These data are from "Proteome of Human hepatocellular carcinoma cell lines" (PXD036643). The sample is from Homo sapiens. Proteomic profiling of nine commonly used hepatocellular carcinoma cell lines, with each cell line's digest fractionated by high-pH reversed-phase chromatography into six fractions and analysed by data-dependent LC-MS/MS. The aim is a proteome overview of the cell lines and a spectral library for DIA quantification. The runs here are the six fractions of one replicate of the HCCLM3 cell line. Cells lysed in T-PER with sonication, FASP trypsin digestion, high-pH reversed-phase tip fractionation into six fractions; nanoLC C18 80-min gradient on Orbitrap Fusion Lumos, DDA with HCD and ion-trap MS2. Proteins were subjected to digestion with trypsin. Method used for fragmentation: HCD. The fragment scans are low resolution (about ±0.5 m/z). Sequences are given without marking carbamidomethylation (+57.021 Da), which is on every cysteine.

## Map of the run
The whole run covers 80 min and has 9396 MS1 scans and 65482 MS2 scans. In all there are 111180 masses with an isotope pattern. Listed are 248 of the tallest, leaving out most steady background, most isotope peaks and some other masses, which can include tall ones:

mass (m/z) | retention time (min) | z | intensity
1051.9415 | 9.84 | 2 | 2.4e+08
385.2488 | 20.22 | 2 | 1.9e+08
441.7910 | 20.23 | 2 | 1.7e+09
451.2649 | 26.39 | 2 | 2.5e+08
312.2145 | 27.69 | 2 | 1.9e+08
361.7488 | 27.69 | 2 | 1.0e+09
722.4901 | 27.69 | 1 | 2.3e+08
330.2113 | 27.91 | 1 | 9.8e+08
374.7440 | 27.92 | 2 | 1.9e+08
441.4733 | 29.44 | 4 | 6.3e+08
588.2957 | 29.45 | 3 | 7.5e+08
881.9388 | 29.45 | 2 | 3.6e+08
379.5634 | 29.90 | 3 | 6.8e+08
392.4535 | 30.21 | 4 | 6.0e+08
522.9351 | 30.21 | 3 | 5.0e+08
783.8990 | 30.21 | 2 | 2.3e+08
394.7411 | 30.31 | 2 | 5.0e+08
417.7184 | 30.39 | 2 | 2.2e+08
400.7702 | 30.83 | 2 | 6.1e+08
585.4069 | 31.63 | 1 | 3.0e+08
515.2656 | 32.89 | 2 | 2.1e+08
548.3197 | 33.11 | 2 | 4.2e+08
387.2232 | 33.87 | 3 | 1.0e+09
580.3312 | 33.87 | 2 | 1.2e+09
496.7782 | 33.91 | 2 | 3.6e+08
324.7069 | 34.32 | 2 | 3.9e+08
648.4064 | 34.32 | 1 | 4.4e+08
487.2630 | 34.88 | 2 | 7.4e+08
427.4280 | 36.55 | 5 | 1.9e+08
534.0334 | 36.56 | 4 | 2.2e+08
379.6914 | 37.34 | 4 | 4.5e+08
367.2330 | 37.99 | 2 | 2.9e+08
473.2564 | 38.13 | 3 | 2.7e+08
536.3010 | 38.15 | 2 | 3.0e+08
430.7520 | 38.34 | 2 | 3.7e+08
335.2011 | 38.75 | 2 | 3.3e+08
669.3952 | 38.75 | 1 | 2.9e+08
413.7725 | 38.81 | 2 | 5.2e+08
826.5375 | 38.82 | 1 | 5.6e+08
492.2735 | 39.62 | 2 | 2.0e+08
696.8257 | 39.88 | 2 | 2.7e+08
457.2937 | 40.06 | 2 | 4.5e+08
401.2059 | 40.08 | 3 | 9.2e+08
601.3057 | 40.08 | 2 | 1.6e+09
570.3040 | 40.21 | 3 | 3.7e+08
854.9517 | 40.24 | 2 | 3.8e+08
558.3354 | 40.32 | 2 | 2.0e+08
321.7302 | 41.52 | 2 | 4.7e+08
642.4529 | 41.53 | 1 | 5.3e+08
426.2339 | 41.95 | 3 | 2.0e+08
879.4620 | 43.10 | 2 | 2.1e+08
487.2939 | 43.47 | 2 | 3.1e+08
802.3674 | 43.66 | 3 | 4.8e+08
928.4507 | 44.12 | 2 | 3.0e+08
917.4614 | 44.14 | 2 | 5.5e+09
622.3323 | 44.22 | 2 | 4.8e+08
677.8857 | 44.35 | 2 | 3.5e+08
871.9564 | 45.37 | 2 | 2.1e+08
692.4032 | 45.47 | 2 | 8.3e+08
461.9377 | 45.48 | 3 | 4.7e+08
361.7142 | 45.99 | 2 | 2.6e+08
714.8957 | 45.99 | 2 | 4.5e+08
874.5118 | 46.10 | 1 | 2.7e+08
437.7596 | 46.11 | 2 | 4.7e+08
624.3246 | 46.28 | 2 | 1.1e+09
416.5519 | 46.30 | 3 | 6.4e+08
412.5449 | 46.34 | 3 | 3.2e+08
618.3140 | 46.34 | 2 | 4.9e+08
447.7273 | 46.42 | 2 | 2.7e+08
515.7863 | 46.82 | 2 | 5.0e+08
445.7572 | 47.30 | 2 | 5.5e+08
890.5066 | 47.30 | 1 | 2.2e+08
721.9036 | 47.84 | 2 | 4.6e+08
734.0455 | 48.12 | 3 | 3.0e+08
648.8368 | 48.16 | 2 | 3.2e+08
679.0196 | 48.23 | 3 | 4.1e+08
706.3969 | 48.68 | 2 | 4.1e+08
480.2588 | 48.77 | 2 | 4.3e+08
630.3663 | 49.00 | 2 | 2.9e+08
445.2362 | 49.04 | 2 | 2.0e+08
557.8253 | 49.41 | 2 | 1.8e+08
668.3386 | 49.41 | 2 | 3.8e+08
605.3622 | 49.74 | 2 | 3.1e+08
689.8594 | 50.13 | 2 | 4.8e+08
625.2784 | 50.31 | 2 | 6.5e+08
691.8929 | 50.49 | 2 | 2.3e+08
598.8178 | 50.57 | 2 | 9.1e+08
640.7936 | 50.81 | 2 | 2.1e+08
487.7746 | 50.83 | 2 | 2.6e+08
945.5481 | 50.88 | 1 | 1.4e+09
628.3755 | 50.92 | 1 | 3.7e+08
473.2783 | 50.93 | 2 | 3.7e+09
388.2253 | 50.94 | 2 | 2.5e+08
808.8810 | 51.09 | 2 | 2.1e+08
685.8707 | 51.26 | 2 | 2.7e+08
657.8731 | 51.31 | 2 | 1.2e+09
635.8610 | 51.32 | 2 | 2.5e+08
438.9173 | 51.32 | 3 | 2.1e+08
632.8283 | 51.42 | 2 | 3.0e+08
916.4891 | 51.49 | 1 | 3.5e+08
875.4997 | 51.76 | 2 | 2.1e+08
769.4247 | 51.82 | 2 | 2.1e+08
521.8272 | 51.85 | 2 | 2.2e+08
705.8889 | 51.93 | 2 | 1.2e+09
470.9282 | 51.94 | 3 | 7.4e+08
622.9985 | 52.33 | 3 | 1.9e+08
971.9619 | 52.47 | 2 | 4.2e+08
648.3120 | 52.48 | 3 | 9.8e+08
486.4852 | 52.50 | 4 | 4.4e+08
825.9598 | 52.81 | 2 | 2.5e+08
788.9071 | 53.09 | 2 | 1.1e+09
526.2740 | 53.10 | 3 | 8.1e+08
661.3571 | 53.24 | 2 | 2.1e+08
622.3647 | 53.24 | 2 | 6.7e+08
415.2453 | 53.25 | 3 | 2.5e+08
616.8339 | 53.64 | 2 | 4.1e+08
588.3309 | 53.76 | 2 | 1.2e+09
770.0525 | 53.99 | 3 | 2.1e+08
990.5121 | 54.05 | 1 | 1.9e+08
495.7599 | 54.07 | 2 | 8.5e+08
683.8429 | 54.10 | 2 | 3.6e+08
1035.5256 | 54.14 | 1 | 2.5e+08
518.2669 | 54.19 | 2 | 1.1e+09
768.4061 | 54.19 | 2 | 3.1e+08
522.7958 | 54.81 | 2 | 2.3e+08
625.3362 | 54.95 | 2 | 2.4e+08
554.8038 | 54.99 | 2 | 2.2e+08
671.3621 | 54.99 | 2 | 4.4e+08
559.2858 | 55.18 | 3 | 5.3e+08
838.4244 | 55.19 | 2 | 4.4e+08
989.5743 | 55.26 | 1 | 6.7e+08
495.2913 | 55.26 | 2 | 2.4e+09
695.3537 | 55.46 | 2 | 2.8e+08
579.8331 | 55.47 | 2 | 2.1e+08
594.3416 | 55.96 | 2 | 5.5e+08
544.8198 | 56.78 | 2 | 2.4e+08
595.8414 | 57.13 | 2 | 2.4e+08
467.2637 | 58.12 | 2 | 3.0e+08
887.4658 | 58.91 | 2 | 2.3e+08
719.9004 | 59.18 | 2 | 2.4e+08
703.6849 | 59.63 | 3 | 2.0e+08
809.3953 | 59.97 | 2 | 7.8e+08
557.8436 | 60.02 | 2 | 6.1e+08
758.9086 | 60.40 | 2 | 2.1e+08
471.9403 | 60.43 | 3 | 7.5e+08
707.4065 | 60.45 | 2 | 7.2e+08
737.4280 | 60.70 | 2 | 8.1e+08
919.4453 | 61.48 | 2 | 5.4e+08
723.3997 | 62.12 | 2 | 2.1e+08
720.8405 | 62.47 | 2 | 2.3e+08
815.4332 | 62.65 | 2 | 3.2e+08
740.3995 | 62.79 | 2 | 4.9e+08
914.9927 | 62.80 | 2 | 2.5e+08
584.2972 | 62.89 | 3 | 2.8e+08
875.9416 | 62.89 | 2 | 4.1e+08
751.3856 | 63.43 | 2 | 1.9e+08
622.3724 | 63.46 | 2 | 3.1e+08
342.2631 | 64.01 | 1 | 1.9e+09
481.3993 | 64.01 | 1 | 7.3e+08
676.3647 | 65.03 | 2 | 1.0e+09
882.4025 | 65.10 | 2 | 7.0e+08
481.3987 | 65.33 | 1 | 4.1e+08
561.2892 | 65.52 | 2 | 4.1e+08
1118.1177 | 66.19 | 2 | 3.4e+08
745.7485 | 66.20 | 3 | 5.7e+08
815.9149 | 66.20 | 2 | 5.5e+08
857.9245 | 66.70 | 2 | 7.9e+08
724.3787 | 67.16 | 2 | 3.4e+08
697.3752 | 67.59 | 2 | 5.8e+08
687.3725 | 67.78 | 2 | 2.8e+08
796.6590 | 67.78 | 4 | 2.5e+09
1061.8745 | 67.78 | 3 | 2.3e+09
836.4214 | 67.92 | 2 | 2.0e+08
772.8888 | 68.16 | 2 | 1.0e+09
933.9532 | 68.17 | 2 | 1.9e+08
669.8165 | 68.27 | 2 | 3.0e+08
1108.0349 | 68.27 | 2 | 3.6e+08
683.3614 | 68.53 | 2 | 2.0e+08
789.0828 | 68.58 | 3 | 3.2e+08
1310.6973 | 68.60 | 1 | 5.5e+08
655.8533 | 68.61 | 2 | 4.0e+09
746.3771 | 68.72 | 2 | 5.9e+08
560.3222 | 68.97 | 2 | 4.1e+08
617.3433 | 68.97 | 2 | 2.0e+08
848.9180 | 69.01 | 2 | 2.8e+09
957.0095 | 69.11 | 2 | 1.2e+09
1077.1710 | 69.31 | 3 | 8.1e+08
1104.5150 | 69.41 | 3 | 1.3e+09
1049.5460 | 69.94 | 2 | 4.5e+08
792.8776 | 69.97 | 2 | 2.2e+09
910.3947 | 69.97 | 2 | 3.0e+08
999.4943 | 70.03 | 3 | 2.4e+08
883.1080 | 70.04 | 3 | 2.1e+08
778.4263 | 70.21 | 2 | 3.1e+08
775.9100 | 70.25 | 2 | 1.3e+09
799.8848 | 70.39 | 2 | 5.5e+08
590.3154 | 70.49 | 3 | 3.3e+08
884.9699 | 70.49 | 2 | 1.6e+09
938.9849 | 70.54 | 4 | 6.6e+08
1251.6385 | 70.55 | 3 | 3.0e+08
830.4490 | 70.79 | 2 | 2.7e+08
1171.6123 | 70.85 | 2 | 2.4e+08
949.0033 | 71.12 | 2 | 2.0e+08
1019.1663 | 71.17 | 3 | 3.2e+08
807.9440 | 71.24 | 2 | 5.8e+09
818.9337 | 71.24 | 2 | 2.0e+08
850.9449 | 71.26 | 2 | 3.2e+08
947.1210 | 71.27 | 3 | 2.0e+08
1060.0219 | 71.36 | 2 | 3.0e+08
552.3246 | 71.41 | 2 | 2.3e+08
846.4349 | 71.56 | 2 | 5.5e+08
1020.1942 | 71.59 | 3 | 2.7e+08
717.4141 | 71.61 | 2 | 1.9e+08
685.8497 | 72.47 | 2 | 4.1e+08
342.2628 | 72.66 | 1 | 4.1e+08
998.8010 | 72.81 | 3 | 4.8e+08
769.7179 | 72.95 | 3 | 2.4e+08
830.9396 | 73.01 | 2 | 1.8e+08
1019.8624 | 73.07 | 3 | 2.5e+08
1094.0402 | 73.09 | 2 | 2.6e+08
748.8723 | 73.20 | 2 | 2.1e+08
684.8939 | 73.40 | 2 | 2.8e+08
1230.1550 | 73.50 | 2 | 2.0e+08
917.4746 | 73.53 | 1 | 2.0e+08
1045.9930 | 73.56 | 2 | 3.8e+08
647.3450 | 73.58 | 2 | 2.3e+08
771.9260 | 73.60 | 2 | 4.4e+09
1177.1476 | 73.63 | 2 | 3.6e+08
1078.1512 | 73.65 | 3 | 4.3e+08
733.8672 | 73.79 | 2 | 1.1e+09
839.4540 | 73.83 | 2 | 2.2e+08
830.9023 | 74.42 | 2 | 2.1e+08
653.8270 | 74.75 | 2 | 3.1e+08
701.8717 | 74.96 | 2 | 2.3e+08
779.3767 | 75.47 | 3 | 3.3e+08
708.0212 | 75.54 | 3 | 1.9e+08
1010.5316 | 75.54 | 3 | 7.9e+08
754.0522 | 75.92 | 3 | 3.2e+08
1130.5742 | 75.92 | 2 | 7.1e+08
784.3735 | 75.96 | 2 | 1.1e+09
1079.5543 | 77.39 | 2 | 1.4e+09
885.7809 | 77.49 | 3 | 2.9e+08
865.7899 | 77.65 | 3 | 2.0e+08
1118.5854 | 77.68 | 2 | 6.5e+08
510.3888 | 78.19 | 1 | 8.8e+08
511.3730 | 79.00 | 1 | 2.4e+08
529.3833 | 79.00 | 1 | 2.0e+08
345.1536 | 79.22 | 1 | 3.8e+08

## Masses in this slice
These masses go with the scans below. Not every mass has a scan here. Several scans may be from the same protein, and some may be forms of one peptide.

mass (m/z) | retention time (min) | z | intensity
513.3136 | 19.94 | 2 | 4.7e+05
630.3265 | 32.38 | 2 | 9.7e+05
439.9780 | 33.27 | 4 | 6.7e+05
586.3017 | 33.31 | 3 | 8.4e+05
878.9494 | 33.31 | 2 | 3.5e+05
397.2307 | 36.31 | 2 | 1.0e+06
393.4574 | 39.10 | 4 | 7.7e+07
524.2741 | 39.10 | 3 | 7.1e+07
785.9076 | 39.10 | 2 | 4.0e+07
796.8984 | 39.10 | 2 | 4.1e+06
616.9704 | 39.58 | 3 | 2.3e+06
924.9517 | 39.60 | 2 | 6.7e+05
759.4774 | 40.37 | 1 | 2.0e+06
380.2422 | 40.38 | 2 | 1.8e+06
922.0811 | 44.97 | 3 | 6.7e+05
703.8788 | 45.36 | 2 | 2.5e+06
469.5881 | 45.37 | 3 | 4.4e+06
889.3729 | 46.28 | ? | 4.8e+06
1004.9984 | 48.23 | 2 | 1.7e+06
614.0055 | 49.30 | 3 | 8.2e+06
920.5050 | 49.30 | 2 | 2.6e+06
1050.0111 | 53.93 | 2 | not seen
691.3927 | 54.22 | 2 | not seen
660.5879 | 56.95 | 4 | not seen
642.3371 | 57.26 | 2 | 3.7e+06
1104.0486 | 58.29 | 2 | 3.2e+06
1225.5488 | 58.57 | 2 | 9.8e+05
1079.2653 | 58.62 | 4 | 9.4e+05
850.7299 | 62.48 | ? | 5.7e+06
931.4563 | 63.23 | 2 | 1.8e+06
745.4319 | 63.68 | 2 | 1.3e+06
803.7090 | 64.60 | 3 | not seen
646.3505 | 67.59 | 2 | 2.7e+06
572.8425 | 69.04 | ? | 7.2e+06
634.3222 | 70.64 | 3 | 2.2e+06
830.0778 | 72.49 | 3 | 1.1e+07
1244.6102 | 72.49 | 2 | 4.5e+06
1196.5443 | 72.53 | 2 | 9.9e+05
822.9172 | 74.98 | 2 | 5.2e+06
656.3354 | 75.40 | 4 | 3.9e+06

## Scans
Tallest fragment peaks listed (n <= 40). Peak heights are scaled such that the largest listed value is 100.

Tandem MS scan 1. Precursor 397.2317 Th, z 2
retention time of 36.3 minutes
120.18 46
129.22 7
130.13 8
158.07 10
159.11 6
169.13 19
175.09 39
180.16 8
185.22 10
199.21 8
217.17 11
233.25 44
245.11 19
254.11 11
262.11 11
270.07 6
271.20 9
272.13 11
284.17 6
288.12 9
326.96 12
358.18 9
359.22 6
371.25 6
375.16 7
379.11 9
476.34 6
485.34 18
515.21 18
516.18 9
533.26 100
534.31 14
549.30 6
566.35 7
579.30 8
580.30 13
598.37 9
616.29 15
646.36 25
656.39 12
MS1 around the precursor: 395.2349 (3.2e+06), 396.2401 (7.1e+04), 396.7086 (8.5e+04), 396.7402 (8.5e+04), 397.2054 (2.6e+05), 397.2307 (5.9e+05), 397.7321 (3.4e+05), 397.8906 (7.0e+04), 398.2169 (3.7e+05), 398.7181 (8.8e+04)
Candidate: FLGTLSR
Estimated probability: 0.99
Alternatives: none found
Source protein: Ras-responsive element-binding protein 1 (RREB1, Q92766)
Interpreted peaks:
175.09 y1+
262.11 y2+
375.16 y3+
476.34 y4+
533.26 y5+
646.36 y6+
158.07 y1-NH3+
245.11 y2-NH3+
358.18 y3-NH3+
233.25 a2+
534.31 y5+ isotope

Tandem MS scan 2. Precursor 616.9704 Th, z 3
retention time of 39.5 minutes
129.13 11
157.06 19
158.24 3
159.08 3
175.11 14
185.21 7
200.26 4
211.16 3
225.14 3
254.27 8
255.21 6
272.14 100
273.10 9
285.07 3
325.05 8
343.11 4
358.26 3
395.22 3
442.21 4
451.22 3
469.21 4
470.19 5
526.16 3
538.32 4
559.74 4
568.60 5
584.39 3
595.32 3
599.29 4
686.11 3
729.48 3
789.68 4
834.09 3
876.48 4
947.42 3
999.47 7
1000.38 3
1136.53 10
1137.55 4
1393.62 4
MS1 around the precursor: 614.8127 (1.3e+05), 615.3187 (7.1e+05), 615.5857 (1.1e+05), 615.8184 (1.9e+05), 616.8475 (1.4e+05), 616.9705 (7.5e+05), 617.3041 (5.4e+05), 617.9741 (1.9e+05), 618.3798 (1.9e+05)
Candidate: AISAVHSLLCGHDTDPR
Estimated probability: 0.90
Alternatives: none found
Source protein: Dedicator of cytokinesis protein 6 (DOCK6, Q96HP0)
Interpreted peaks:
175.11 y1+
185.21 b2+
343.11 b4+
442.21 b5+
157.06 y1-H2O+ or a2+
272.14 y2+ or b3+
325.05 b4-H2O+ or b7-H2O++

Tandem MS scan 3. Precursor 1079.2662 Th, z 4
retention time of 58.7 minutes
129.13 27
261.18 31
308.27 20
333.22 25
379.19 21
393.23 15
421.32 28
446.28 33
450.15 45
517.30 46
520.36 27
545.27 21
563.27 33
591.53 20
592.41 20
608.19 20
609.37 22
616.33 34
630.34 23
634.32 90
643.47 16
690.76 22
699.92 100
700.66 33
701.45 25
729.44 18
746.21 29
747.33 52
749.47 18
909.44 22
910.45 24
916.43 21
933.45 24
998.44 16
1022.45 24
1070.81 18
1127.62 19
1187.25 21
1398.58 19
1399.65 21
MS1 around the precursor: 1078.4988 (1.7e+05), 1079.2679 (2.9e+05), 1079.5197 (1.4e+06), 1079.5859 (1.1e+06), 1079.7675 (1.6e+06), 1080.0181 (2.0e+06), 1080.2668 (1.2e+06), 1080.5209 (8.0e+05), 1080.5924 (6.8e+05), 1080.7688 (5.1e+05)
Candidate: LTADAHHYLCTDVAPPLIVHNIQN(+0.98)GCHGPICTEYAINK
Estimated probability: 0.60
Alternatives: LTADAHHYLCTDVAPPLIVHN(+0.98)IQNGCHGPICTEYAINK 0.15; LTADAHHYLCTDVAPPLIVHNIQ(+0.98)NGCHGPICTEYAINK 0.05
Same sequence; the site is what is uncertain.
Source protein: Tyrosine-protein kinase JAK1 (JAK1, P23458), if the peptide is right
Interpreted peaks for the leading candidate:
261.18 y2+
608.19 y5+
998.44 y8+
916.43 y24+++
609.37 b6+
746.21 b7+
909.44 b8+
1022.45 b9+
1398.58 b12+
699.92 b12++
749.47 b13++
129.13 y1-H2O+
1399.65 b12+ isotope

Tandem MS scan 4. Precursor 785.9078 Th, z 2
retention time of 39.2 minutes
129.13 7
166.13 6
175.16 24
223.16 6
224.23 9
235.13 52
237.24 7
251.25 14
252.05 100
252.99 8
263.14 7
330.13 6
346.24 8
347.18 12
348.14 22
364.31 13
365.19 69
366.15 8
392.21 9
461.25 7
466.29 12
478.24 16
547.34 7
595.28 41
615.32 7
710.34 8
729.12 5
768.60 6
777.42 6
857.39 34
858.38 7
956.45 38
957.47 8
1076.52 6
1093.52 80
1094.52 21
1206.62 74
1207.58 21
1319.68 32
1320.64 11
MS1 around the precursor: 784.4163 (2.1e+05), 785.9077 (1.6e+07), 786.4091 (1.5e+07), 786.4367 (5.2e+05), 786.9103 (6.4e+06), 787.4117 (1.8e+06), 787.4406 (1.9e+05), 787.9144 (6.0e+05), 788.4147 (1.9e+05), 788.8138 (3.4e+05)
Candidate: NHLLHVFDEYKR
Estimated probability: 0.99
Alternatives: none found
Source protein: Annexin A4 (ANXA4, P09525)
Interpreted peaks:
175.16 y1+
466.29 y3+
595.28 y4+
710.34 y5+
857.39 y6+
956.45 y7+
1093.52 y8+
547.34 y8++
1206.62 y9+
1319.68 y10+
729.12 y11++
252.05 b2+
365.19 b3+
478.24 b4+
615.32 b5+
1076.52 y8-NH3+
235.13 b2-NH3+
347.18 b3-H2O+
348.14 b3-NH3+
461.25 b4-NH3+
224.23 a2+
366.15 b3+ isotope
858.38 y6+ isotope
957.47 y7+ isotope
1094.52 y8+ isotope
1207.58 y9+ isotope
1320.64 y10+ isotope

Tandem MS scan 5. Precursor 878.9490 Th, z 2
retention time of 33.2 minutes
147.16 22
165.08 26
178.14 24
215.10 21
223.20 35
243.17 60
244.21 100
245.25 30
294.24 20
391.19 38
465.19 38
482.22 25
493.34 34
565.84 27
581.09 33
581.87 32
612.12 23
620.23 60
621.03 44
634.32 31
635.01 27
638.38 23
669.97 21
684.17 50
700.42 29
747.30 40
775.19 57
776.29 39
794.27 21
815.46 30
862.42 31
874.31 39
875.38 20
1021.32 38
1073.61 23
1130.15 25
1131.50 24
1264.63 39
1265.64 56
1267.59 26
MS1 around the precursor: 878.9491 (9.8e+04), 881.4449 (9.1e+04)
Candidate: LEIHPCSHVGHVFPK
Estimated probability: 0.99
Alternatives: none found
Source protein: Polypeptide N-acetylgalactosaminyltransferase 4 (GALNT4, Q8N4A0)
Interpreted peaks:
147.16 y1+
244.21 y2+
391.19 y3+
1264.63 y11+
243.17 b2+
493.34 b4+
1073.61 b9+
565.84 b10++
1267.59 b11+
634.32 b11++
215.10 a2+

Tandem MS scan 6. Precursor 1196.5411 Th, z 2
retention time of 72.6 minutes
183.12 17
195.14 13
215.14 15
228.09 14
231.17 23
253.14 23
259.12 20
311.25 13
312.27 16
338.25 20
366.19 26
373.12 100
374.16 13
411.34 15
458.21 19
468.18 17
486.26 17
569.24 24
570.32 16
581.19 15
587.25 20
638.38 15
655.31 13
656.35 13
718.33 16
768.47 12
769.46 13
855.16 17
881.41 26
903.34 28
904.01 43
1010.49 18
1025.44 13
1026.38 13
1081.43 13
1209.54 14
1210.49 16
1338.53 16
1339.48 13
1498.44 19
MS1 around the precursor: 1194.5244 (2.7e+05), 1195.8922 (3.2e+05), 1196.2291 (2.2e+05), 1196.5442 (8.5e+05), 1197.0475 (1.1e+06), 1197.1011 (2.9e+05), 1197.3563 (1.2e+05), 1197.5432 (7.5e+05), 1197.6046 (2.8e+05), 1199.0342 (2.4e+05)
Candidate: (-17.03)-QFNLTPPICEQAEYHMFQR
Estimated probability: 0.99
Alternatives: none found
Source protein: Voltage-gated potassium channel subunit beta-2 (KCNAB2, Q13303)
Interpreted peaks:
581.19 y4+
718.33 y5+
881.41 y6+
1081.43 y8+
1209.54 y9+
1338.53 y10+
855.16 y13++
903.34 y14++
259.12 b2+
373.12 b3+
486.26 b4+
587.25 b5+
468.18 b4-H2O+
569.24 b5-H2O+
231.17 a2+
458.21 a4+
1010.49 y7+ or y16++
374.16 b3+ isotope
1339.48 y10+ isotope

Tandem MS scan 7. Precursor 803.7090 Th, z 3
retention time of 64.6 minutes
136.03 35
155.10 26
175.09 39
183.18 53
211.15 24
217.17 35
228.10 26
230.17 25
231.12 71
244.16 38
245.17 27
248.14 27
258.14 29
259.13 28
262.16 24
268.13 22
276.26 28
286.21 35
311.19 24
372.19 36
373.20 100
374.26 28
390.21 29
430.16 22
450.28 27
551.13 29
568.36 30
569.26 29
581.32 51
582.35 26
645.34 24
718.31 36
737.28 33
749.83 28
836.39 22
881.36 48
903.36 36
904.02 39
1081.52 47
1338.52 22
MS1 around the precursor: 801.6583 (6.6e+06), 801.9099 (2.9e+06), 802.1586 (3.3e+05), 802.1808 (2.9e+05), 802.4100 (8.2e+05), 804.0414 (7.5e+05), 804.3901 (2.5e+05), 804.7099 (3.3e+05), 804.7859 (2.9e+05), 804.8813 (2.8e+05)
Against scan 6, the neutral mass is about 17.04 Da heavier. The peaks in common include scan 6's y4+, y5+, y6+, y8+, y10+ and y14++. Moved by the same mass: that scan's b2+ to 276.26, b3+ to 390.21.
Candidate: QFNLTPPICEQAEYHMFQR
Estimated probability: 0.99
Alternatives: none found
Source protein: Voltage-gated potassium channel subunit beta-2 (KCNAB2, Q13303)
Interpreted peaks:
175.09 y1+
450.28 y3+
581.32 y4+
718.31 y5+
881.36 y6+
1081.52 y8+
1338.52 y10+
749.83 y11++
903.36 y14++
276.26 b2+
390.21 b3+
286.21 y2-NH3+
258.14 b2-H2O+
372.19 b3-H2O+
373.20 b3-NH3+
248.14 a2+
136.03 Y immonium
374.26 b3-NH3+ isotope
582.35 y4+ isotope

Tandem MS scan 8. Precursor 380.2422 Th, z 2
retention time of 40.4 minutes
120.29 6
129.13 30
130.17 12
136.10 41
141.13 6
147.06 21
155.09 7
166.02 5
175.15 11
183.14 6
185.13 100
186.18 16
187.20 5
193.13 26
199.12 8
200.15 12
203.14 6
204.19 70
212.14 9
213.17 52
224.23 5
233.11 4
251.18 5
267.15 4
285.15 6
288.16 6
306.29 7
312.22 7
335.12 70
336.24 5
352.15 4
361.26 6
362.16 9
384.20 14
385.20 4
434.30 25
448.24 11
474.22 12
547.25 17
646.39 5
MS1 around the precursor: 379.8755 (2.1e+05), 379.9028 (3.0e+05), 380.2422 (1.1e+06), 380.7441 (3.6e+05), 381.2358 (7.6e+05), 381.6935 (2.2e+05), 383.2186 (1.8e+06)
Candidate: LVIVMGK
Estimated probability: 0.99
Alternatives: none found
Source protein: Isoform IIb of Profilin-2 (PFN2, P35080-2)
Interpreted peaks:
147.06 y1+
204.19 y2+
335.12 y3+
434.30 y4+
547.25 y5+
646.39 y6+
213.17 b2+
129.13 y1-H2O+
185.13 a2+

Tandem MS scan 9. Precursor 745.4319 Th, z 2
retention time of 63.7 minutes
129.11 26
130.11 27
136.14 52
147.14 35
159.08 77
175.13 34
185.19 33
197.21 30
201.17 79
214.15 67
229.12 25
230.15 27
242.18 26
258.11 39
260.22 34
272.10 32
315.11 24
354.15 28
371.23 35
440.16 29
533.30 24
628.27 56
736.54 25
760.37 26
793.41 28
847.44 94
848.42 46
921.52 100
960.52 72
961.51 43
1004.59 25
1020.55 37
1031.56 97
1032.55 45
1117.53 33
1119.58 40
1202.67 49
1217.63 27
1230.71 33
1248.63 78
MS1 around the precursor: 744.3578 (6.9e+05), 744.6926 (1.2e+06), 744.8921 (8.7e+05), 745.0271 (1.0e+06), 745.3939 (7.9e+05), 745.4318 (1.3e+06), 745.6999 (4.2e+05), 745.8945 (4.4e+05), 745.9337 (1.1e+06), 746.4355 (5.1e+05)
Candidate: AEAVKGPVPAAPARR
Estimated probability: 0.45
Alternatives: AEAVRPHSALLAVR 0.30
Different peptides fit this precursor.
Interpreted peaks for the leading candidate:
175.13 y1+
1119.58 y11+
201.17 b2+
272.10 b3+
371.23 b4+
354.15 b4-NH3+
736.54 precursor-H2O++

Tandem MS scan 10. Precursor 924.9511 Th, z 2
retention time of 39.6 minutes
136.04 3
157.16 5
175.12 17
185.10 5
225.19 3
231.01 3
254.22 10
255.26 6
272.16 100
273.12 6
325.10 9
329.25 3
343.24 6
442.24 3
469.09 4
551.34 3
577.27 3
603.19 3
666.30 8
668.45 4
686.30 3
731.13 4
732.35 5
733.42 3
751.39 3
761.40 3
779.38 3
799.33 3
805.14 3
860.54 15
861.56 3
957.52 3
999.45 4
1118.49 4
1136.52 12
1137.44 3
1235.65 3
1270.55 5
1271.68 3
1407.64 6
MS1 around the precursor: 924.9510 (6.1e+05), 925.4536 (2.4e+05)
The same neutral mass as scan 2, at another charge and at about the same time. Recurring here: scan 2's b2+, b4+, b5+ and y1+.
Candidate: AISAVHSLLCGHDTDPR
Estimated probability: 0.99
Alternatives: none found
Source protein: Dedicator of cytokinesis protein 6 (DOCK6, Q96HP0)
Interpreted peaks:
175.12 y1+
603.19 y5+
957.52 y8+
1270.55 y11+
1407.64 y12+
185.10 b2+
343.24 b4+
442.24 b5+
666.30 b7+
325.10 b4-H2O+
761.40 b8-H2O+
551.34 a6+
751.39 a8+
254.22 b3-H2O+ or y2-H2O+
272.16 y2+ or b3+
1271.68 y11+ isotope

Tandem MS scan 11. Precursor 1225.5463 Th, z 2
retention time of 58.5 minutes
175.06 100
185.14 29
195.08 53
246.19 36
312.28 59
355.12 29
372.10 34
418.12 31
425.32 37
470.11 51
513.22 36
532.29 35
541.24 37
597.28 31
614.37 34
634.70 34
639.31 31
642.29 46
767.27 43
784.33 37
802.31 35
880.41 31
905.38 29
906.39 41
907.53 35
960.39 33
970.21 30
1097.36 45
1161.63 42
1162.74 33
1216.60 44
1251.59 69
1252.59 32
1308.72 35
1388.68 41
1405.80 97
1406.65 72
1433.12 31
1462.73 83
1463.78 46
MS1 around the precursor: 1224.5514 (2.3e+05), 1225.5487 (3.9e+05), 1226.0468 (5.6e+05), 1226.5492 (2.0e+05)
Candidate: HGCDATCWGPGPGGCLQTLLHR
Estimated probability: 0.99
Alternatives: none found
Source protein: Rabankyrin-5 (ANKFY1, Q9P2R3)
Interpreted peaks:
175.06 y1+
312.28 y2+
425.32 y3+
639.31 y5+
880.41 y7+
1251.59 y11+
1308.72 y12+
1405.80 y13+
1462.73 y14+
905.38 y16++
195.08 b2+
355.12 b3+
470.11 b4+
541.24 b5+
642.29 b6+
802.31 b7+
906.39 b17++
784.33 b7-H2O+
513.22 a5+
960.39 a8+
1216.60 precursor-H2O++
1252.59 y11+ isotope
1406.65 y13+ isotope
1463.78 y14+ isotope

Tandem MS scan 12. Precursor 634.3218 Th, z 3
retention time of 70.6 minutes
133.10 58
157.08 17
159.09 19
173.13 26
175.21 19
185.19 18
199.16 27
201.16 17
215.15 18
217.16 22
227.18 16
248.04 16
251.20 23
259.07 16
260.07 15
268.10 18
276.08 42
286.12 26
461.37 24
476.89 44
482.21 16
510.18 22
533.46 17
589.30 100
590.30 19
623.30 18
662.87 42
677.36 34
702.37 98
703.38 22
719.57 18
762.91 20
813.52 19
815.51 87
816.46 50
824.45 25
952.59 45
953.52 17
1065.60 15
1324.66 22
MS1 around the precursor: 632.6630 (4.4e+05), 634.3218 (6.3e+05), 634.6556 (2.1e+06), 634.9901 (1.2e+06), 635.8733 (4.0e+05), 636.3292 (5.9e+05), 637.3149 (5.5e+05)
Candidate: N(+0.98)CTSISGDLHILPVAFR
Estimated probability: 0.90
Alternatives: none found
Source protein: Epidermal growth factor receptor (EGFR, P00533)
Interpreted peaks:
175.21 y1+
589.30 y5+
702.37 y6+
815.51 y7+
952.59 y8+
476.89 y8++
1065.60 y9+
533.46 y9++
1324.66 y12+
662.87 y12++
719.57 y13++
762.91 y14++
813.52 y15++
276.08 b2+
157.08 y1-H2O+
259.07 b2-NH3+
248.04 a2+
590.30 y5+ isotope
703.38 y6+ isotope
816.46 y7+ isotope
953.52 y8+ isotope

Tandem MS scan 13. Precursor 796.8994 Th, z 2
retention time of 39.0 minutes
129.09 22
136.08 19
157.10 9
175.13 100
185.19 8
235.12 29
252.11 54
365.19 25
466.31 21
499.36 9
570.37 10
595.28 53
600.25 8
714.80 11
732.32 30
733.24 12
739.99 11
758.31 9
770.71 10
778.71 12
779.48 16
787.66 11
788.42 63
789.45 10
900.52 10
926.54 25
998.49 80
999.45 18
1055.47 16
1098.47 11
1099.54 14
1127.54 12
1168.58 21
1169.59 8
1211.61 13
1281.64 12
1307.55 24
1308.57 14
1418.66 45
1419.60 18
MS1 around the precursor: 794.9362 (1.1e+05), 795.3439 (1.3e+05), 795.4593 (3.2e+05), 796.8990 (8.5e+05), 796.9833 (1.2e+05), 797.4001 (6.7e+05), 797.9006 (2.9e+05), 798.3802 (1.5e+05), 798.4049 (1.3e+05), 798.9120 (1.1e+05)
Compared with scan 4, the neutral mass is about 21.98 Da heavier. Shared peaks include that scan's b2+, b3+, y1+, y3+ and y4+. Shifted by that mass, divided by the ion's charge: scan 4's y5+ to 732.32, y11++ to 739.99.
Candidate: NHLLHVFDEYKR plus a sodium ion in place of a proton (+21.982 Da), site not determined
Estimated probability: 0.90
Alternatives: none found
Source protein: Annexin A4 (ANXA4, P09525)
Interpreted peaks:
175.13 y1+
466.31 y3+
595.28 y4+
732.32 y5+
739.99 y11++
252.11 b2+
365.19 b3+
998.49 b8+
1127.54 b9+
1418.66 b11+
157.10 y1-H2O+
1098.47 y8-NH3+
1211.61 y9-NH3+
235.12 b2-NH3+
1099.54 a9+
136.08 Y immonium
733.24 y5+ isotope
999.45 b8+ isotope
1419.60 b11+ isotope

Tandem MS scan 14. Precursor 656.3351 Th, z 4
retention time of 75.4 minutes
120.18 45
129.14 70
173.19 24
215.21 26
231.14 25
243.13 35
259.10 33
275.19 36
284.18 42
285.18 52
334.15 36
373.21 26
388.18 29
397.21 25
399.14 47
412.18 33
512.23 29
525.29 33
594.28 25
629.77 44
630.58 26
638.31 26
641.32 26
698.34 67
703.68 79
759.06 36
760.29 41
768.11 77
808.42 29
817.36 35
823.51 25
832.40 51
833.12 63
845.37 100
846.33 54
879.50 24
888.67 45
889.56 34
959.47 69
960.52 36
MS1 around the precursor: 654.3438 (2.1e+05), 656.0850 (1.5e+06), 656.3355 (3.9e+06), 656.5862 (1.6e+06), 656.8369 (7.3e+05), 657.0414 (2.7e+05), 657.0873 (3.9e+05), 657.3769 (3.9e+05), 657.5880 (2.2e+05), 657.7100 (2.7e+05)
Candidate: FHNLEGFLEEFADIAKEDQIKK at M+1
Estimated probability: 0.90
Alternatives: none found
Source protein: Chromodomain-helicase-DNA-binding protein 4 (CHD4, Q14839)
Interpreted peaks:
275.19 y2+
388.18 y3+
760.29 y6+
959.47 y8+
594.28 y10++
629.77 y11++
703.68 y12++
768.11 y13++
285.18 b2+
399.14 b3+
512.23 b4+
641.32 b5+
698.34 b6+
845.37 b7+
888.67 y7+ or y15++
120.18 F immonium
846.33 b7+ isotope
960.52 y8+ isotope

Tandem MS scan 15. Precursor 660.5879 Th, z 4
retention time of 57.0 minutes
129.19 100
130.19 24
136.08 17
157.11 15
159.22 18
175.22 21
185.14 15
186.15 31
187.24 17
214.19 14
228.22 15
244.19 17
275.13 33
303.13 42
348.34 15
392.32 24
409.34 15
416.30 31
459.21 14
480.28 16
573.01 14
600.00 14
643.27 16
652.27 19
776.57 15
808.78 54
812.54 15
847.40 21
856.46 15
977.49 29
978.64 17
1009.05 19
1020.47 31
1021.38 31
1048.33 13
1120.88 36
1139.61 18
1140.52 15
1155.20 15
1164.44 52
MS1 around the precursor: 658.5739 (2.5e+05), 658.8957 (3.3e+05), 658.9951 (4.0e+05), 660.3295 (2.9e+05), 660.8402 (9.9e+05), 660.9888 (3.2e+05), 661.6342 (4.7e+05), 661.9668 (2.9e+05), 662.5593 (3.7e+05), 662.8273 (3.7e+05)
Candidate: no confident match

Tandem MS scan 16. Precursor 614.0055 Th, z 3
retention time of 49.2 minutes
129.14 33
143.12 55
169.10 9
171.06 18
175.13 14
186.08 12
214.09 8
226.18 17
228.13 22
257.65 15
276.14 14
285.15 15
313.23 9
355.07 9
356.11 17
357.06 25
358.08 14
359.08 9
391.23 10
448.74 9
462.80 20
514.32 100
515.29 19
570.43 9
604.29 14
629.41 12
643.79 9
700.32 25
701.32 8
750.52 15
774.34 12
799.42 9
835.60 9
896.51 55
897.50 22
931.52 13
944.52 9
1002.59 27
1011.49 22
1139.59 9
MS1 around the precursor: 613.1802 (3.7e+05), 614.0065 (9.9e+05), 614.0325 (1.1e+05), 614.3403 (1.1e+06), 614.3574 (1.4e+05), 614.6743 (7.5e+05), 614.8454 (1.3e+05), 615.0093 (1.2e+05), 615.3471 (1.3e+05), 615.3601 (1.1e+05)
Candidate: QVLSRVNTLEEGKGGPR
Estimated probability: 0.90
Alternatives: none found
Source protein: Neuronal pentraxin-1 (NPTX1, Q15818)
Interpreted peaks:
175.13 y1+
514.32 y5+
257.65 y5++
700.32 y7+
750.52 y14++
228.13 b2+
1011.49 b9+
462.80 y9-H2O++
1139.59 y11-H2O+
570.43 y11-H2O++
313.23 a3+
515.29 y5+ isotope
701.32 y7+ isotope

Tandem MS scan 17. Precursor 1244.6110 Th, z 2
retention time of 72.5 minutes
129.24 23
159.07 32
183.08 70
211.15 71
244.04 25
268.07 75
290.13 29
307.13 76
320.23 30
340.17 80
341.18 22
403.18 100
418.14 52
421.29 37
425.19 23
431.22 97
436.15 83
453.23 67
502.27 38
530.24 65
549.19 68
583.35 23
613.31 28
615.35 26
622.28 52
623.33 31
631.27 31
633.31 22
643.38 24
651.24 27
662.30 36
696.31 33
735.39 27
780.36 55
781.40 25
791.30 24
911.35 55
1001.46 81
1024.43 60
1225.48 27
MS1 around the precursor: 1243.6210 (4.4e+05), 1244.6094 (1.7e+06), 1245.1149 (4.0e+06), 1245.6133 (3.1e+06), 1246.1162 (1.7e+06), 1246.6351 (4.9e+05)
Candidate: VTPLGYVLPSHVTEEMLWECK
Estimated probability: 0.90
Alternatives: none found
Source protein: Transcriptional regulator QRICH1 (QRICH1, Q2TAL8)
Interpreted peaks:
307.13 y2+
436.15 y3+
622.28 y4+
735.39 y5+
1225.48 y9+
631.27 b6+
129.24 y1-H2O+
290.13 y2-NH3+
183.08 b2-H2O+
613.31 b6-H2O+
159.07 W immonium

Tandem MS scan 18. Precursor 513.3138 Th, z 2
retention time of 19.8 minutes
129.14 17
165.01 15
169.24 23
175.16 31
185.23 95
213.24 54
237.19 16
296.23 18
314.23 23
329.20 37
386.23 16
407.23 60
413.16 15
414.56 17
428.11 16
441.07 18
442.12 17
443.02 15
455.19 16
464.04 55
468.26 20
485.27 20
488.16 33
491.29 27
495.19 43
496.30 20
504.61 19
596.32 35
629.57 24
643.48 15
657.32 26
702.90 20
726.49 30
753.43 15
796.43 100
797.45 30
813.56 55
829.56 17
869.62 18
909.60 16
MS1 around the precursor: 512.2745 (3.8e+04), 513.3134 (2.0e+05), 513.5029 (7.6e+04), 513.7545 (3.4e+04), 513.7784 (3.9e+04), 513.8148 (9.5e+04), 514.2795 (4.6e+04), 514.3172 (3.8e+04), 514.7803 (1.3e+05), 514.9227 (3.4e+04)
Candidate: VITVQRPGR
Estimated probability: 0.99
Alternatives: none found
Source protein: Laminin subunit beta-1 (LAMB1, P07942)
Interpreted peaks:
175.16 y1+
329.20 y3+
485.27 y4+
813.56 y7+
407.23 y7++
464.04 y8++
213.24 b2+
314.23 b3+
413.16 b4+
468.26 y4-NH3+
596.32 y5-NH3+
796.43 y7-NH3+
909.60 y8-NH3+
296.23 b3-H2O+
185.23 a2+
504.61 precursor-H2O++
797.45 y7-NH3+ isotope

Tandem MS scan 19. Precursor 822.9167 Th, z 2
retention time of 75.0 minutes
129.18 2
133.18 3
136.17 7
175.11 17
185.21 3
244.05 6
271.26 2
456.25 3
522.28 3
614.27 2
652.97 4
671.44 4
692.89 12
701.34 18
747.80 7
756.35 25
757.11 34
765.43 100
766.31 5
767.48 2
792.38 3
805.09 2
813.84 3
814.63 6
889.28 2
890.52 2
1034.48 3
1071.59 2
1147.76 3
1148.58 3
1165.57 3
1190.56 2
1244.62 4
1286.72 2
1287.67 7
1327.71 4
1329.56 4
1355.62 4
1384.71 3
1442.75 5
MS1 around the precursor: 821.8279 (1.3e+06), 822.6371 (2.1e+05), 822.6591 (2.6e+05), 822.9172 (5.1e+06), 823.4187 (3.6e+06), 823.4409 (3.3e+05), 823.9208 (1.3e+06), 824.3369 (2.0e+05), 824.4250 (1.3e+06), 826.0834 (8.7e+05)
Candidate: DQPPNSVEGLLNALR and a sodium ion in place of a proton (+21.982 Da), position not fixed by the fragments
Estimated probability: 0.40
Alternatives: none found
Source protein: CYFIP-related Rac1 interactor B (CYRIB, Q9NUQ9), if the peptide is right
Interpreted peaks:
175.11 y1+
756.35 y7+
652.97 y12++
701.34 y13++
765.43 y14++
244.05 b2+
889.28 b8+
271.26 y2-NH3+
456.25 y4-NH3+
890.52 y8-NH3+
1190.56 y11-NH3+
1287.67 y12-NH3+
1384.71 y13-NH3+
1329.56 a13+
1442.75 a14+
813.84 precursor-H2O++

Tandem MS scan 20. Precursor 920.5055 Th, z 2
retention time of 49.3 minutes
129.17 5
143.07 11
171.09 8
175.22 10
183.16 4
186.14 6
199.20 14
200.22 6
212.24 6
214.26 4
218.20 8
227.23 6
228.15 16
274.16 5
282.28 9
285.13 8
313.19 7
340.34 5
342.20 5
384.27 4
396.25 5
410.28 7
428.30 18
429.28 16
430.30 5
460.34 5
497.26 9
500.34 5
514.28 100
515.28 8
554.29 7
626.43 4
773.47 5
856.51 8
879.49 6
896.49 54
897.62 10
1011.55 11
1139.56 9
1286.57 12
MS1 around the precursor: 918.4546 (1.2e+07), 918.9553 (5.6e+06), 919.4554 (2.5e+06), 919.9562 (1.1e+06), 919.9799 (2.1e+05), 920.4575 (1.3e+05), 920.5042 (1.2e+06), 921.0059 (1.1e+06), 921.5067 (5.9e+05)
The same neutral mass as scan 16, at another charge and at about the same time. Recurring here: scan 16's b2+, b9+, y1+ and y5+.
Candidate: QVLSRVNTLEEGKGGPR
Estimated probability: 0.90
Alternatives: none found
Source protein: Neuronal pentraxin-1 (NPTX1, Q15818)
Interpreted peaks:
175.22 y1+
514.28 y5+
856.51 y16++
228.15 b2+
428.30 b4+
1011.55 b9+
497.26 y5-NH3+
554.29 y6-NH3+
1139.56 y11-H2O+
410.28 b4-H2O+
313.19 a3+
515.28 y5+ isotope

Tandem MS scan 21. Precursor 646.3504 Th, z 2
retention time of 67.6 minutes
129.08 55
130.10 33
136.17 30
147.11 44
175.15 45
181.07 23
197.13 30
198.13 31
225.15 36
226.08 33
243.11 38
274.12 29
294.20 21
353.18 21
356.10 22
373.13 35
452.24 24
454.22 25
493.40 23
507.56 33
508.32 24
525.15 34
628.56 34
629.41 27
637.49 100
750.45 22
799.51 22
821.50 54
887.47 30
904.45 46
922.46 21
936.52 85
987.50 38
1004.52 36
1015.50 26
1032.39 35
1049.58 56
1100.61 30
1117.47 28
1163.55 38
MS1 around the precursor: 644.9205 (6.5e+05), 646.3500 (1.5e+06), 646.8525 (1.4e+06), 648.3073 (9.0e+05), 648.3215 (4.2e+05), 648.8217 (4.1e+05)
Candidate: QNLDALLNQLK + a sodium ion in place of a proton (+21.982 Da) (site open)
Estimated probability: 0.90
Alternatives: none found
Source protein: Cytoplasmic dynein 1 heavy chain 1 (DYNC1H1, Q14204)
Interpreted peaks:
147.11 y1+
799.51 y7+
936.52 y8+
1049.58 y9+
1163.55 y10+
243.11 b2+
356.10 b3+
493.40 b4+
904.45 b8+
1032.39 b9+
129.08 y1-H2O+
225.15 b2-H2O+
887.47 b8-NH3+
1015.50 b9-NH3+
637.49 precursor-H2O++

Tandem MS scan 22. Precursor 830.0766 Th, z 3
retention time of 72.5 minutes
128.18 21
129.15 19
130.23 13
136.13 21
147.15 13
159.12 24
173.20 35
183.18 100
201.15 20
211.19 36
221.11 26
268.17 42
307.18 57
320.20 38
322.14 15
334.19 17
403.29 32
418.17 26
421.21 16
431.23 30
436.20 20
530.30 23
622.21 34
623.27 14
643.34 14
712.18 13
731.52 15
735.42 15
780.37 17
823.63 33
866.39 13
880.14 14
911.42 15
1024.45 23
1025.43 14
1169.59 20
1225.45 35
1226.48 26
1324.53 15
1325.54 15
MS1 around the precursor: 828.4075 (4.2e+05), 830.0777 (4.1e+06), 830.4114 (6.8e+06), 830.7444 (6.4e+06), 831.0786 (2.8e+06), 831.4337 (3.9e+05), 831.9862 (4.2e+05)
Same neutral mass as scan 17, in a different charge state and at about the same time. Shared peaks include scan 17's y2+, y3+, y4+, y5+ and y9+.
Candidate: VTPLGYVLPSHVTEEMLWECK
Estimated probability: 0.99
Alternatives: none found
Source protein: Transcriptional regulator QRICH1 (QRICH1, Q2TAL8)
Interpreted peaks:
147.15 y1+
307.18 y2+
436.20 y3+
622.21 y4+
735.42 y5+
866.39 y6+
1225.45 y9+
1324.53 y10+
731.52 y11++
823.63 y13++
880.14 y14++
201.15 b2+
418.17 y3-H2O+
183.18 b2-H2O+
173.20 a2+
136.13 Y immonium
159.12 W immonium
623.27 y4+ isotope
1226.48 y9+ isotope
1325.54 y10+ isotope

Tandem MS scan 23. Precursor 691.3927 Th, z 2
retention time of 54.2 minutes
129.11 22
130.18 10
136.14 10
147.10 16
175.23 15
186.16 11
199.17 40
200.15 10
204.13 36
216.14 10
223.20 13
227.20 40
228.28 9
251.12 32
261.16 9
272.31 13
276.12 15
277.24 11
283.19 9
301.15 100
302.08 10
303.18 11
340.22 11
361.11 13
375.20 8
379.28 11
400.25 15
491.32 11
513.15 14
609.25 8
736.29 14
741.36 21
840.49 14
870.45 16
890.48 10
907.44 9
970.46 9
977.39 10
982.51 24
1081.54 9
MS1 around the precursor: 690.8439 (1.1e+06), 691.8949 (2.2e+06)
Candidate: KIHLFDIDVPGK
Estimated probability: 0.99
Alternatives: none found
Source protein: Omega-amidase NIT2 (NIT2, Q9NQR4)
Interpreted peaks:
147.10 y1+
204.13 y2+
301.15 y3+
400.25 y4+
890.48 y8+
379.28 b3+
982.51 b8+
1081.54 b9+
129.11 y1-H2O+
186.16 y2-H2O+
283.19 y3-H2O+

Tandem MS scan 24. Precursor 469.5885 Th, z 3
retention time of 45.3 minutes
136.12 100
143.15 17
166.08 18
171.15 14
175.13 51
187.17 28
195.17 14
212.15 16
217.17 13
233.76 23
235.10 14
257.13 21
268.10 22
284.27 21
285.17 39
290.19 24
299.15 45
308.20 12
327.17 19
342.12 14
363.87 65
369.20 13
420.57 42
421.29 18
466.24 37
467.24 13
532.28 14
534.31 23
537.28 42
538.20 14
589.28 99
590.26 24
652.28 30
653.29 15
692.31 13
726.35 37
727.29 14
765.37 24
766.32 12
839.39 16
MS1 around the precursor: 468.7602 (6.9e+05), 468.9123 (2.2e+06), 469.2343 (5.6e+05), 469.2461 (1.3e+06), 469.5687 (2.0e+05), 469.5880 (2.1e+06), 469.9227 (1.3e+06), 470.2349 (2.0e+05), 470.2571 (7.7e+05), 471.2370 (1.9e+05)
Candidate: FHGILLHGLEDR
Estimated probability: 0.99
Alternatives: none found
Source protein: Selenocysteine-specific elongation factor (EEFSEC, P57772)
Interpreted peaks:
175.13 y1+
290.19 y2+
532.28 y4+
589.28 y5+
726.35 y6+
363.87 y6++
839.39 y7+
285.17 b2+
143.15 b2++
342.12 b3+
257.13 a2+
420.57 y7++ or y11+++
590.26 y5+ isotope
727.29 y6+ isotope

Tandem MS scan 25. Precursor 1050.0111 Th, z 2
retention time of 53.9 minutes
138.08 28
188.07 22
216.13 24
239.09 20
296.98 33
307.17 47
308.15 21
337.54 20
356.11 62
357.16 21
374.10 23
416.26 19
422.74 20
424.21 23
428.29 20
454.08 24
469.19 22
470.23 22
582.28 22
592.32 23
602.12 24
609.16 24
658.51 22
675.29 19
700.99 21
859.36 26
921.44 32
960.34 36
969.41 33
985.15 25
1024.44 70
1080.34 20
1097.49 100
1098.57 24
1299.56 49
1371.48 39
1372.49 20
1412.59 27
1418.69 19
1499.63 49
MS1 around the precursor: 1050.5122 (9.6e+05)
Candidate: none found

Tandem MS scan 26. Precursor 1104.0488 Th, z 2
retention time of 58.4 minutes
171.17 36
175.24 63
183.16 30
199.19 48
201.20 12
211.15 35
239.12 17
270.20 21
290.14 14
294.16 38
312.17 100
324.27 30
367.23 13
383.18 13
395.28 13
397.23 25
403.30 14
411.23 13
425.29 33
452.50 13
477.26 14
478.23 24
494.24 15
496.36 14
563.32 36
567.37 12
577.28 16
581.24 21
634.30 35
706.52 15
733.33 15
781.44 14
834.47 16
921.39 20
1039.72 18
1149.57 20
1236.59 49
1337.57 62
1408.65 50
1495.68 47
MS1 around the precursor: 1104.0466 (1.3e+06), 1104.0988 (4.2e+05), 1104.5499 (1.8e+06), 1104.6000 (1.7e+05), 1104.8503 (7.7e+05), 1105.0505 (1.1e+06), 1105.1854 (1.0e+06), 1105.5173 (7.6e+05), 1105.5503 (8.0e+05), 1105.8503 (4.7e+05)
Candidate: TPLLSSLSATSNNSTVACIDR
Estimated probability: 0.99
Alternatives: none found
Source protein: Epidermal growth factor receptor (EGFR, P00533)
Interpreted peaks:
175.24 y1+
290.14 y2+
403.30 y3+
563.32 y4+
634.30 y5+
733.33 y6+
834.47 y7+
921.39 y8+
1149.57 y10+
1236.59 y11+
1337.57 y12+
1408.65 y13+
1495.68 y14+
199.19 b2+
312.17 b3+
425.29 b4+
294.16 b3-H2O+
494.24 b5-H2O+
581.24 b6-H2O+
781.44 b8-H2O+
171.17 a2+
397.23 a4+

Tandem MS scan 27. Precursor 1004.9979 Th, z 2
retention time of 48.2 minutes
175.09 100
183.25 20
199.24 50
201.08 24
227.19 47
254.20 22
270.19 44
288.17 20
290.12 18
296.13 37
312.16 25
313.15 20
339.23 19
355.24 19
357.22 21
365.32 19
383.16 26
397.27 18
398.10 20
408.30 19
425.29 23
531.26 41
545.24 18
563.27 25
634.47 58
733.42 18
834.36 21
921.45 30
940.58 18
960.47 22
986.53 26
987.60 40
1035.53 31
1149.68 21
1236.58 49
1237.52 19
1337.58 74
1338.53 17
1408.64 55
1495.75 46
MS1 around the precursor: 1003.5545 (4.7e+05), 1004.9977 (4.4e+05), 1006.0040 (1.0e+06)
Against scan 26, this peptide measures about 198.10 Da lighter. Recurring here: scan 26's y6+, y7+, y8+, y10+, y11+, y12+, y13+ and y14+. Shifted by that mass: scan 26's b4+ to 227.19 (b2+ here).
Candidate: LLSSLSATSNNSTVACIDR
Estimated probability: 0.99
Alternatives: none found
Source protein: Epidermal growth factor receptor (EGFR, P00533)
Interpreted peaks:
175.09 y1+
290.12 y2+
563.27 y4+
634.47 y5+
733.42 y6+
834.36 y7+
921.45 y8+
1035.53 y9+
1149.68 y10+
1236.58 y11+
1337.58 y12+
1408.64 y13+
1495.75 y14+
227.19 b2+
545.24 y4-H2O+
296.13 b3-H2O+
383.16 b4-H2O+
199.24 a2+
1237.52 y11+ isotope
1338.53 y12+ isotope

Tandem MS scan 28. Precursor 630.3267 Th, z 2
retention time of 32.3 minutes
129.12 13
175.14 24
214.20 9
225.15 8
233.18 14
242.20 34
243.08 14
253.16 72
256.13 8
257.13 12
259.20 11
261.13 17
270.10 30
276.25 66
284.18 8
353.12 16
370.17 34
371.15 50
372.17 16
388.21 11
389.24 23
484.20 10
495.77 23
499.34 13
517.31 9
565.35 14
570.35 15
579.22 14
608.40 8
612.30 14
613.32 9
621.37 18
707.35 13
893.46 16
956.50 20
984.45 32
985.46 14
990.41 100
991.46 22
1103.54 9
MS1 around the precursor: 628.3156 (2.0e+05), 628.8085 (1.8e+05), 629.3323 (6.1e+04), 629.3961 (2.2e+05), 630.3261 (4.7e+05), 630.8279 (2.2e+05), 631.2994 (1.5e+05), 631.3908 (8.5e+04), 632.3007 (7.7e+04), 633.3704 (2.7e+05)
Candidate: LRPWQSSETR
Estimated probability: 0.99
Alternatives: none found
Source protein: Isoform 5 of Splicing factor 1 (SF1, Q15637-5) (or a close relative)
Interpreted peaks:
175.14 y1+
276.25 y2+
579.22 y5+
707.35 y6+
893.46 y7+
990.41 y8+
495.77 y8++
270.10 b2+
984.45 b8+
259.20 y2-NH3+
388.21 y3-NH3+
253.16 b2-NH3+
242.20 a2+
956.50 a8+
621.37 precursor-H2O++
985.46 b8+ isotope
991.46 y8+ isotope

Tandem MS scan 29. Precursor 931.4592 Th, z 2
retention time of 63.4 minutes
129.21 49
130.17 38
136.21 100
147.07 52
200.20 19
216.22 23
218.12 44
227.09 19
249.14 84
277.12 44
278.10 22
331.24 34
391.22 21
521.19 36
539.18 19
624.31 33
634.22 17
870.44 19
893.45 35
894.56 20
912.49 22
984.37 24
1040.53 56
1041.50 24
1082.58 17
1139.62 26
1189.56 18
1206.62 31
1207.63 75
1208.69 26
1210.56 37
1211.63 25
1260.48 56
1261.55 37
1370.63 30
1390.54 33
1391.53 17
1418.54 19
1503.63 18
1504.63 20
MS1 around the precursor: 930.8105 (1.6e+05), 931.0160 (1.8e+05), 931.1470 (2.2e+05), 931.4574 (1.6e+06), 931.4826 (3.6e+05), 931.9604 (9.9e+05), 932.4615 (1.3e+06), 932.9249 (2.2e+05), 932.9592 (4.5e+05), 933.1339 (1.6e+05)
Candidate: LYNTCAVFGPDGTLLAK and a sodium ion in place of a proton (+21.982 Da), position not fixed by the fragments
Estimated probability: 0.90
Alternatives: none found
Source protein: Omega-amidase NIT2 (NIT2, Q9NQR4)
Interpreted peaks:
147.07 y1+
218.12 y2+
331.24 y3+
893.45 y9+
1040.53 y10+
521.19 y10++
1139.62 y11+
1210.56 y12+
1370.63 y13+
277.12 b2+
391.22 b3+
1260.48 b11+
1418.54 b13+
200.20 y2-H2O+
634.22 b5-H2O+
249.14 a2+
1503.63 a14+
136.21 Y immonium
894.56 y9+ isotope
1041.50 y10+ isotope
1211.63 y12+ isotope
1261.55 b11+ isotope

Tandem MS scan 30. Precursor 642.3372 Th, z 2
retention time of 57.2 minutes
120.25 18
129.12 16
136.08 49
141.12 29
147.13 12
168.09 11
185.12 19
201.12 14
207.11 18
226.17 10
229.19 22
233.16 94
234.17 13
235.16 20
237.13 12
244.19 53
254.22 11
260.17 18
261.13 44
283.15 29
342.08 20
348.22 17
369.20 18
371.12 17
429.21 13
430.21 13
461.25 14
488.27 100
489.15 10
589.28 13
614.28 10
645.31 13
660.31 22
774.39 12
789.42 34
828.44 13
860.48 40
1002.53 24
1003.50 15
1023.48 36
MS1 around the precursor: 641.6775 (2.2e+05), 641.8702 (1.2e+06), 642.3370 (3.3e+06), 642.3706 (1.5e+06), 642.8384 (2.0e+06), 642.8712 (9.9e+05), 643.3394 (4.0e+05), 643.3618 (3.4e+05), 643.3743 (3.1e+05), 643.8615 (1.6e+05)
Candidate: LFYAEATPMLK
Estimated probability: 0.99
Alternatives: none found
Source protein: CYFIP-related Rac1 interactor B (CYRIB, Q9NUQ9) (or a close relative)
Interpreted peaks:
147.13 y1+
260.17 y2+
488.27 y4+
589.28 y5+
660.31 y6+
789.42 y7+
860.48 y8+
1023.48 y9+
261.13 b2+
129.12 y1-H2O+
233.16 a2+
136.08 Y immonium
489.15 y4+ isotope

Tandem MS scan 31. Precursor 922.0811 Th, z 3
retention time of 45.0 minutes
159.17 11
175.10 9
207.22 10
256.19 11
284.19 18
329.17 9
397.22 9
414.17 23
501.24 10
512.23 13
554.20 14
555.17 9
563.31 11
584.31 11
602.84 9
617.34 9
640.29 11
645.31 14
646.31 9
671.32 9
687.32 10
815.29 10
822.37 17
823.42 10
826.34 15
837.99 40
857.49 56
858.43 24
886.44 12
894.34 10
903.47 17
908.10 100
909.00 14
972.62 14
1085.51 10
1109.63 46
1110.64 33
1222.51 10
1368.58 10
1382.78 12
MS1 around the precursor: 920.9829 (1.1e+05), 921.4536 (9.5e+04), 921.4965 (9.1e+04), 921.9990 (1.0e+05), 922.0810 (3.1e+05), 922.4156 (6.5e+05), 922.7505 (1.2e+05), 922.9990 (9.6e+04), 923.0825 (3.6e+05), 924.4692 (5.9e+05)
Candidate: CTLHQHCTSPSSPWLDWSSHNVK
Estimated probability: 0.90
Alternatives: none found
Source protein: Plexin-A2 (PLXNA2, O75051)
Interpreted peaks:
584.31 y5+
671.32 y6+
857.49 y7+
1085.51 y9+
1368.58 y11+
512.23 b4+
640.29 b5+
563.31 b9++
1222.51 b10+
159.17 W immonium
858.43 y7+ isotope

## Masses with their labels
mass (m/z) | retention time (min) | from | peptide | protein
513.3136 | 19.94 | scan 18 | VITVQRPGR | LAMB1
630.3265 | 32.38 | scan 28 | LRPWQSSETR | SF1 (or a close relative)
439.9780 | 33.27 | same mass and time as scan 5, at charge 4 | LEIHPCSHVGHVFPK | GALNT4
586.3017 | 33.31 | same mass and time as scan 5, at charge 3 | LEIHPCSHVGHVFPK | GALNT4
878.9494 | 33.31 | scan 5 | LEIHPCSHVGHVFPK | GALNT4
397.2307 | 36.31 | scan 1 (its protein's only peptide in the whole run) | FLGTLSR | RREB1 (rests on one peptide)
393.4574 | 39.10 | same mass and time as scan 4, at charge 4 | NHLLHVFDEYKR | ANXA4
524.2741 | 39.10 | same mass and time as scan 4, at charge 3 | NHLLHVFDEYKR | ANXA4
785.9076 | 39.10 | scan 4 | NHLLHVFDEYKR | ANXA4
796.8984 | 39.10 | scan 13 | NHLLHVFDEYKR with a sodium ion in place of a proton (+21.982 Da); the site is not settled | ANXA4
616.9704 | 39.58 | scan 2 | AISAVHSLLCGHDTDPR | DOCK6
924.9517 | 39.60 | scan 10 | AISAVHSLLCGHDTDPR | DOCK6
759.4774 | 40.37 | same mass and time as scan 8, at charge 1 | LVIVMGK | PFN2
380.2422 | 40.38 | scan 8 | LVIVMGK | PFN2
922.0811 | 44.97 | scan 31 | CTLHQHCTSPSSPWLDWSSHNVK | PLXNA2
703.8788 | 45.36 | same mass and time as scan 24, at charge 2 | FHGILLHGLEDR | EEFSEC
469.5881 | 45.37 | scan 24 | FHGILLHGLEDR | EEFSEC
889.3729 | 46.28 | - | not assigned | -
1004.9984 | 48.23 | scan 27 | LLSSLSATSNNSTVACIDR | EGFR
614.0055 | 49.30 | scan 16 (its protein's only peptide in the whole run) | QVLSRVNTLEEGKGGPR | NPTX1 (rests on one peptide)
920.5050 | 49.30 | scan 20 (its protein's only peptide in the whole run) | QVLSRVNTLEEGKGGPR | NPTX1 (rests on one peptide)
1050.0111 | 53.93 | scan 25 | not assigned | -
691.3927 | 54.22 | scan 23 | KIHLFDIDVPGK | NIT2
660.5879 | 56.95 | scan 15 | not assigned | -
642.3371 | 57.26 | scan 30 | LFYAEATPMLK | CYRIB (or a close relative)
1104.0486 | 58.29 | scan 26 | TPLLSSLSATSNNSTVACIDR | EGFR
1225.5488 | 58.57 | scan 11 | HGCDATCWGPGPGGCLQTLLHR | ANKFY1
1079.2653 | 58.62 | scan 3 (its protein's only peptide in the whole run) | LTADAHHYLCTDVAPPLIVHNIQN(+0.98)GCHGPICTEYAINK (uncertain) | JAK1, if the peptide is right (rests on one peptide)
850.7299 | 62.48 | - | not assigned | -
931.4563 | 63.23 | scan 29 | LYNTCAVFGPDGTLLAK plus a sodium ion in place of a proton (+21.982 Da), site not determined | NIT2
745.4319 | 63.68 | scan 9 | AEAVKGPVPAAPARR (only a guess) | -
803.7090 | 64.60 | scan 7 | QFNLTPPICEQAEYHMFQR | KCNAB2
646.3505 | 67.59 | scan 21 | QNLDALLNQLK, carrying a sodium ion in place of a proton (+21.982 Da) at an undetermined site | DYNC1H1
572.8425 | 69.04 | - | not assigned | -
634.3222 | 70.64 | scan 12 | N(+0.98)CTSISGDLHILPVAFR | EGFR
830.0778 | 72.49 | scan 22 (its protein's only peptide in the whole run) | VTPLGYVLPSHVTEEMLWECK | QRICH1 (rests on one peptide)
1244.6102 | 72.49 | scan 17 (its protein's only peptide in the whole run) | VTPLGYVLPSHVTEEMLWECK | QRICH1 (rests on one peptide)
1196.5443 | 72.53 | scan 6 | (-17.03)-QFNLTPPICEQAEYHMFQR | KCNAB2
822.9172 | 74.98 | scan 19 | DQPPNSVEGLLNALR with a sodium ion in place of a proton (+21.982 Da) (unlocalised) (only a guess) | CYRIB, if the peptide is right
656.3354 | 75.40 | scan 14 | FHNLEGFLEEFADIAKEDQIKK at M+1 | CHD4

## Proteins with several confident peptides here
- Scans 12, 26 and 27: 3 peptides of Epidermal growth factor receptor (EGFR, P00533). These scans cover residues 361-377 and 1032-1052 of its 1210 residues.
- Scans 23 and 29: 2 peptides of Omega-amidase NIT2 (NIT2, Q9NQR4). These scans cover residues 93-109 and 112-123 of its 276 residues.